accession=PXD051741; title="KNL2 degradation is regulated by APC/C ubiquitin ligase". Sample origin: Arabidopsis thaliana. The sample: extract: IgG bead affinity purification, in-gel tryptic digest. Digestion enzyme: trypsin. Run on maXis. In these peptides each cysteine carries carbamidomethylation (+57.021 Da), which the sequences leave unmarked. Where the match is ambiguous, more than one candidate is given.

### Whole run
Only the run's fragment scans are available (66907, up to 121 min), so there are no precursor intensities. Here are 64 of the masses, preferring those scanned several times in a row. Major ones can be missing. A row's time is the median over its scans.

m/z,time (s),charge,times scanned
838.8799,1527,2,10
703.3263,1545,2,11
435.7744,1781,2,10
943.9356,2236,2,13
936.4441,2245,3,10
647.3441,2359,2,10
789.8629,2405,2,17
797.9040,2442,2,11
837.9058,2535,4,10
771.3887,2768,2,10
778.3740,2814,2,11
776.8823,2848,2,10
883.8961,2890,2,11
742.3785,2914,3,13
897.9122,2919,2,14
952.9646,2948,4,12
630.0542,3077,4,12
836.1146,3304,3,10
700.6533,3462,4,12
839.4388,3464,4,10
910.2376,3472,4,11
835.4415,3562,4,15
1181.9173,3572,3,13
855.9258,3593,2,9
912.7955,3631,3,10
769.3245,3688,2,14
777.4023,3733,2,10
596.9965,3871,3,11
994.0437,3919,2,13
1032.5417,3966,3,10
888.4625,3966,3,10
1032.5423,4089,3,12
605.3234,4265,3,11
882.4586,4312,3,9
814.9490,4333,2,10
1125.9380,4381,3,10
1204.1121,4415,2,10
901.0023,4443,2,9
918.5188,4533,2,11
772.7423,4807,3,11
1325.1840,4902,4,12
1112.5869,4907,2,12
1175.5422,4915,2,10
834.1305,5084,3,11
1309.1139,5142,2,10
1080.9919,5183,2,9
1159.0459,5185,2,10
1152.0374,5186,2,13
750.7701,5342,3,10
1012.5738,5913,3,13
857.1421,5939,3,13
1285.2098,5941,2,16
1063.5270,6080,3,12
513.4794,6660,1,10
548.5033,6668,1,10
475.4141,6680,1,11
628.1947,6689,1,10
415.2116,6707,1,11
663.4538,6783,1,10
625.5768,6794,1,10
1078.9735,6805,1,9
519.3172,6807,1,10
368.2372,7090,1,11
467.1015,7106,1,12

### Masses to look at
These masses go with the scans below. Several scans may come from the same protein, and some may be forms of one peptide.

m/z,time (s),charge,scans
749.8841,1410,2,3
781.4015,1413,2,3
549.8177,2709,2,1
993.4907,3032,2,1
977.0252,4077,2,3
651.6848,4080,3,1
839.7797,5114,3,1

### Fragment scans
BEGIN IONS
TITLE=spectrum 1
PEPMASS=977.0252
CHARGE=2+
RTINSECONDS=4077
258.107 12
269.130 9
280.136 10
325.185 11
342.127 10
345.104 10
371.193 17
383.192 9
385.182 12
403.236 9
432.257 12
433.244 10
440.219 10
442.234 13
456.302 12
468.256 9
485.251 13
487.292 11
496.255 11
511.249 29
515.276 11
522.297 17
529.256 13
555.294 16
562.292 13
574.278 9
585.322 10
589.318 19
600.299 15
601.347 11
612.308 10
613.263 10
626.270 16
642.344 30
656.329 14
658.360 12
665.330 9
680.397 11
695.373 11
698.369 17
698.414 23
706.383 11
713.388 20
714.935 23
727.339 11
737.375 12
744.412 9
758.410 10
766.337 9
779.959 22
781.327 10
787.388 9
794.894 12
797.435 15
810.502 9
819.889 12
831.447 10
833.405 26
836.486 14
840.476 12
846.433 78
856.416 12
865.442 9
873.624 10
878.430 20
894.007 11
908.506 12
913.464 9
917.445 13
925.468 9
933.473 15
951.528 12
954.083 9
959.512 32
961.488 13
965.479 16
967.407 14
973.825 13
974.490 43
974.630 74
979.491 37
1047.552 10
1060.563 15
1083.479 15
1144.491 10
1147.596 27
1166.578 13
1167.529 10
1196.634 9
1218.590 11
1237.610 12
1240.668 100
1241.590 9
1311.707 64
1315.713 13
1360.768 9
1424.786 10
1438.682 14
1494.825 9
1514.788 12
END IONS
Explained peaks: 403.236 (y3), 589.318 (y4), 959.512 (y7), 1240.668 (y10), 1311.707 (y11), 1424.786 (y12), 258.107 (b2), 371.193 (b3), 529.256 (b5), 642.344 (b6), 713.388 (b7), 440.219 (b4-H2O), 511.249 (b5-H2O), 695.373 (b7-H2O)
Proposed peptides:
1. EQLSAIAPALEQLWQQK, probability 0.99
Source protein: 65-kDa microtubule-associated protein 2 (MAP65-2, Q8LEG3)

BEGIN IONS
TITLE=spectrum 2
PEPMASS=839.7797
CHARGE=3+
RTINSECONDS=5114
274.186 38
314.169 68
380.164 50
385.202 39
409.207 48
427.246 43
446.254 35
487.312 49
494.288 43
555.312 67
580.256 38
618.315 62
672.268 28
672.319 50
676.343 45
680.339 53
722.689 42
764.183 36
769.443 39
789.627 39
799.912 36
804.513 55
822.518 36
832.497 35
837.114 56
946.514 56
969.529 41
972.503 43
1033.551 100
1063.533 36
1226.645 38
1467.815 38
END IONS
Explained peaks: 446.254 (y4), 946.514 (y9), 1033.551 (y10), 314.169 (b3), 555.312 (b5), 769.443 (b7)
Proposed peptides:
1. AELLQTLSDATVELSNLTTALGEK, probability 0.90
Source protein: 65-kDa microtubule-associated protein 2 (MAP65-2, Q8LEG3)

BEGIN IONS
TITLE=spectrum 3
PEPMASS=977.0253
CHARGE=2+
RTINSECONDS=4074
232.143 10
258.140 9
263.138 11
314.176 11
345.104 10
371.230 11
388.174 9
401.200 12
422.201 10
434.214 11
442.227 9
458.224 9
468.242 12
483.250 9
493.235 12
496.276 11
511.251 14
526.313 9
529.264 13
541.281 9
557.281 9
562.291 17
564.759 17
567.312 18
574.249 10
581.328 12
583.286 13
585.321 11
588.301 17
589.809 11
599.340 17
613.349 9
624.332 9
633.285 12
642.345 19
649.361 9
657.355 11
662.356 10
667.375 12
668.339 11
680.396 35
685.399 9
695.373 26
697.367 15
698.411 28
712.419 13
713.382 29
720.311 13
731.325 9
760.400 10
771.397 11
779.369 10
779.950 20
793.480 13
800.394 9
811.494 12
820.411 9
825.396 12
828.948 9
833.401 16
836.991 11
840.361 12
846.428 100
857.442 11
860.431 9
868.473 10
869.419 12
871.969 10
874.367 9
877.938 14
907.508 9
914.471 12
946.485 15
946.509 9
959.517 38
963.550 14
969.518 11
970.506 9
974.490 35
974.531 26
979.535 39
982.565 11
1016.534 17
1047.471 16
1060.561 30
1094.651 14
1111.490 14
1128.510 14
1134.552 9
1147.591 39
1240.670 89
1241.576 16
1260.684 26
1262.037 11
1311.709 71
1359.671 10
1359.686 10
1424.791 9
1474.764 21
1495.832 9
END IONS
Same precursor as scan 1 and at about the same time. Recurring here: that scan's b5, b6, b7, y10, y11 and y12.
Explained peaks: 1240.670 (y10), 1311.709 (y11), 1424.791 (y12), 1495.832 (y13), 458.224 (b4), 529.264 (b5), 642.345 (b6), 713.382 (b7), 511.251 (b5-H2O), 624.332 (b6-H2O), 695.373 (b7-H2O)
Proposed peptides:
1. EQLSAIAPALEQLWQQK, probability 0.90
Source protein: 65-kDa microtubule-associated protein 2 (MAP65-2, Q8LEG3)

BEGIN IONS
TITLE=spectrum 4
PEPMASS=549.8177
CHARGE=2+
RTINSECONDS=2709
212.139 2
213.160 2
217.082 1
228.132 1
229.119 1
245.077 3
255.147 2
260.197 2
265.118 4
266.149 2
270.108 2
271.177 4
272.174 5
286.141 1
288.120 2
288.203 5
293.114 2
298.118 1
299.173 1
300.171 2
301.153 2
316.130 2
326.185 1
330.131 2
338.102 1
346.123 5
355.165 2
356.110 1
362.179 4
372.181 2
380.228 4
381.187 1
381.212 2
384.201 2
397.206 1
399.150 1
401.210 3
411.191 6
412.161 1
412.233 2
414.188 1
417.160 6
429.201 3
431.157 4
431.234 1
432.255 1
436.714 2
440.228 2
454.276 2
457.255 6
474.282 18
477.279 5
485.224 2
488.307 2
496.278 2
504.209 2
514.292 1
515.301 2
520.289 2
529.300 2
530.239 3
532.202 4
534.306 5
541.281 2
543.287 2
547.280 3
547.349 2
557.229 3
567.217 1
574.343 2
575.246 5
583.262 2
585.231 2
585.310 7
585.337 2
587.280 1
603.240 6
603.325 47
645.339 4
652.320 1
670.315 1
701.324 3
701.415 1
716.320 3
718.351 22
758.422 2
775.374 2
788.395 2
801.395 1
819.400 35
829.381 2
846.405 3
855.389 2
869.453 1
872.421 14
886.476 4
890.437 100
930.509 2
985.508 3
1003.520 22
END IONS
Explained peaks: none made
Proposed peptides: no confident match

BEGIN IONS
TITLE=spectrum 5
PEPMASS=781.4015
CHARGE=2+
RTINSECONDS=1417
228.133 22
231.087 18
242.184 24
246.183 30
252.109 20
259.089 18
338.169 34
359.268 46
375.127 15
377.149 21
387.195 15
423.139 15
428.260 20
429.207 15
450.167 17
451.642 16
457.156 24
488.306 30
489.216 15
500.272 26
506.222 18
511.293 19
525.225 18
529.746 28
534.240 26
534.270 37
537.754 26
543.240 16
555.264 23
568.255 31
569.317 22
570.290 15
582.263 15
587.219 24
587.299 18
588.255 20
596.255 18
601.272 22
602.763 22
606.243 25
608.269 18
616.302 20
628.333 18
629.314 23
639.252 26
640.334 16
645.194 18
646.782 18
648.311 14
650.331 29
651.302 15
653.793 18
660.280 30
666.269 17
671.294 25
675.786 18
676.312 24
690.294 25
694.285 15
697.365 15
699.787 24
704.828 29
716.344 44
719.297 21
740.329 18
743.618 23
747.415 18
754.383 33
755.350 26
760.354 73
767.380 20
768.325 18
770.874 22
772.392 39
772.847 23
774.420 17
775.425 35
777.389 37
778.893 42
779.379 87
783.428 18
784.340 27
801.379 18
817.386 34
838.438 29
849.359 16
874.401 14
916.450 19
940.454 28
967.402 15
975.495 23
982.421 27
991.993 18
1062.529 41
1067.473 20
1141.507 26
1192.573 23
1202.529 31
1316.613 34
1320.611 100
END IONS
Explained peaks: 246.183 (y2), 359.268 (y3), 488.306 (y4), 975.495 (y8), 1062.529 (y9), 1320.611 (y11), 242.184 (b2), 500.272 (b4), 587.299 (b5), 716.344 (b6), 817.386 (b7), 537.754 (b9 2+), 1316.613 (b11), 772.392 (precursor-H2O 2+)
Proposed peptides:
1. KLEESETQEEIVK, probability 0.99
Source protein: hypothetical protein (At1g14710, A0A178WI74)

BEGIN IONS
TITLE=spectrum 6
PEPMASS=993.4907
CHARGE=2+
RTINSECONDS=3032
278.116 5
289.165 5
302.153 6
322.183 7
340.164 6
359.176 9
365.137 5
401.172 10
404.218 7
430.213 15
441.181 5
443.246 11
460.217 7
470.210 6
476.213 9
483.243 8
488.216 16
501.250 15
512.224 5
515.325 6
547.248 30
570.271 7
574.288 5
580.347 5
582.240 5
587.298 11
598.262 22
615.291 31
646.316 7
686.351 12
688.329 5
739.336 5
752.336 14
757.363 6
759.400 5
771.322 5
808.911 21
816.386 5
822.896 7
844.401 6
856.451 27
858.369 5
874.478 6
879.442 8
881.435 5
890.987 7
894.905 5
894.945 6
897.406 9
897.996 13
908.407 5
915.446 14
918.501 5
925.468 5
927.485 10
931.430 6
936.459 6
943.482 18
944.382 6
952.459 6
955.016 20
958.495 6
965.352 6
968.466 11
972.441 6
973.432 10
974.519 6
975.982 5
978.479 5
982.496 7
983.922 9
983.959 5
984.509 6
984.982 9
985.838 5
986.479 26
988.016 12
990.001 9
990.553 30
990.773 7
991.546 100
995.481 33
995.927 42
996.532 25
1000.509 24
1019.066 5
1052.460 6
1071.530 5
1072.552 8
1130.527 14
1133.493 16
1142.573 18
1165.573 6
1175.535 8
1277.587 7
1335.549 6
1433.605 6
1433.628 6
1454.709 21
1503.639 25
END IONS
Explained peaks: 476.213 (y4), 547.248 (y5), 646.316 (y6), 759.400 (y7), 856.451 (y8), 943.482 (y9), 1000.509 (y10), 1071.530 (y11), 1142.573 (y12), 822.896 (y17 2+), 879.442 (y18 2+), 443.246 (b4), 587.298 (b6), 844.401 (b8), 915.446 (b9), 986.479 (b10), 1130.527 (b12), 401.172 (y3-H2O), 925.468 (y9-H2O), 982.496 (y10-H2O), 968.466 (b10-H2O), 984.982 (precursor-NH3 2+)
Proposed peptides:
1. DILTGSQEAAGSPLVAGDER, probability 0.99
Source protein: Uncharacterized protein (C24_LOCUS15019, A0A5S9XIU0)

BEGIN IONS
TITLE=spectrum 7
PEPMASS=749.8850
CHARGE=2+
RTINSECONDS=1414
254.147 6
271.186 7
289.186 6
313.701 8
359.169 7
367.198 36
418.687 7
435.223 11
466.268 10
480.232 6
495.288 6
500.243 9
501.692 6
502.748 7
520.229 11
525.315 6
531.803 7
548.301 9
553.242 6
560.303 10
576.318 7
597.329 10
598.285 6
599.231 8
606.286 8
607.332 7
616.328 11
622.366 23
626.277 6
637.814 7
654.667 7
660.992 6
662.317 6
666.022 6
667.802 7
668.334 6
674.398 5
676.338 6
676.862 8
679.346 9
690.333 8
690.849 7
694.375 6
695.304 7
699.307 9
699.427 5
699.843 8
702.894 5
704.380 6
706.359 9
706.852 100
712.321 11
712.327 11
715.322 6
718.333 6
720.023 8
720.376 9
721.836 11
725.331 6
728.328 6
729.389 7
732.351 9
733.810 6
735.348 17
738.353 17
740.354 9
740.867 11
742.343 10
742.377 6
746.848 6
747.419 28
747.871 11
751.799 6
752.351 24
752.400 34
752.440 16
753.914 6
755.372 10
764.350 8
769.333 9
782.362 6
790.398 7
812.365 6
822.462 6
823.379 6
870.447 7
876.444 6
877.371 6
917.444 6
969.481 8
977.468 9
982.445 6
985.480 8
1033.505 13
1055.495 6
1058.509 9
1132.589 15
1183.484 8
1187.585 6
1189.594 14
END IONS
Explained peaks: 367.198 (y3), 466.268 (y4), 870.447 (b8), 1033.505 (b9), 1132.589 (b10), 1189.594 (b11)
Proposed peptides:
1. RGQLQSEAYVGYK, probability 0.90
Source protein: hypothetical protein (At1g14710, A0A178WI74)

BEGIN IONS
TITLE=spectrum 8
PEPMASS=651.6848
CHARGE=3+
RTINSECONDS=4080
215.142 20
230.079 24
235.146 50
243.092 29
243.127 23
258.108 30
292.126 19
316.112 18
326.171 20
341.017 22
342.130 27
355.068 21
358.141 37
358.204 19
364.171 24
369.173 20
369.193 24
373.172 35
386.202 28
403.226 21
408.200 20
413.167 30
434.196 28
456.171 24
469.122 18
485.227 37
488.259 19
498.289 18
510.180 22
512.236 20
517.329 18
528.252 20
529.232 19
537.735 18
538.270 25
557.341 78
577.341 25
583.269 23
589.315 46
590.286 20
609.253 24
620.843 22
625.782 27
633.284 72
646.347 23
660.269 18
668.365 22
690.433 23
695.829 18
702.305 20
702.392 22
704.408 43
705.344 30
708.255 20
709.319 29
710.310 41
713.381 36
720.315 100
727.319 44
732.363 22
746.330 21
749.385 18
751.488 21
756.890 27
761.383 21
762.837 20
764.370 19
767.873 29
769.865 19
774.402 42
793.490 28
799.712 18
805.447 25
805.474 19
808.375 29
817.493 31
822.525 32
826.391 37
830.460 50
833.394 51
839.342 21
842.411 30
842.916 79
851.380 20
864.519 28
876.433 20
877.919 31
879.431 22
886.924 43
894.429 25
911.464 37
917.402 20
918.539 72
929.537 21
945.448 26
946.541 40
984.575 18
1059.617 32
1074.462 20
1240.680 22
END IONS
Same neutral mass as scan 1, in a different charge state and at about the same time. Recurring here: scan 1's b2, b7, y3, y4 and y10.
Explained peaks: 403.226 (y3), 589.315 (y4), 702.392 (y5), 830.460 (y6), 1240.680 (y10), 620.843 (y10 2+), 258.108 (b2), 713.381 (b7), 386.202 (y3-NH3), 512.236 (b5-NH3)
Proposed peptides:
1. EQLSAIAPALEQLWQQK, probability 0.90
Source protein: 65-kDa microtubule-associated protein 2 (MAP65-2, Q8LEG3)

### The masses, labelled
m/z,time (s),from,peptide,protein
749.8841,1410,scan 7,RGQLQSEAYVGYK,hypothetical protein (A0A178WI74)
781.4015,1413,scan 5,KLEESETQEEIVK,hypothetical protein (A0A178WI74)
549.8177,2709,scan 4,no label,-
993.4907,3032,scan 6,DILTGSQEAAGSPLVAGDER,Uncharacterized protein (A0A5S9XIU0)
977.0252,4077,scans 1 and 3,EQLSAIAPALEQLWQQK,MAP65-2
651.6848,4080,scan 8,EQLSAIAPALEQLWQQK,MAP65-2
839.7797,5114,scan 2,AELLQTLSDATVELSNLTTALGEK,MAP65-2

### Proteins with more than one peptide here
- Scans 1, 2, 3 and 8: 2 peptides of 65-kDa microtubule-associated protein 2 (MAP65-2, Q8LEG3). These scans cover residues 64-87 and 102-118 of its 578 residues.
- Scans 5 and 7: 2 peptides of hypothetical protein (At1g14710, A0A178WI74). These scans cover residues 198-210 and 289-301 of its 601 residues.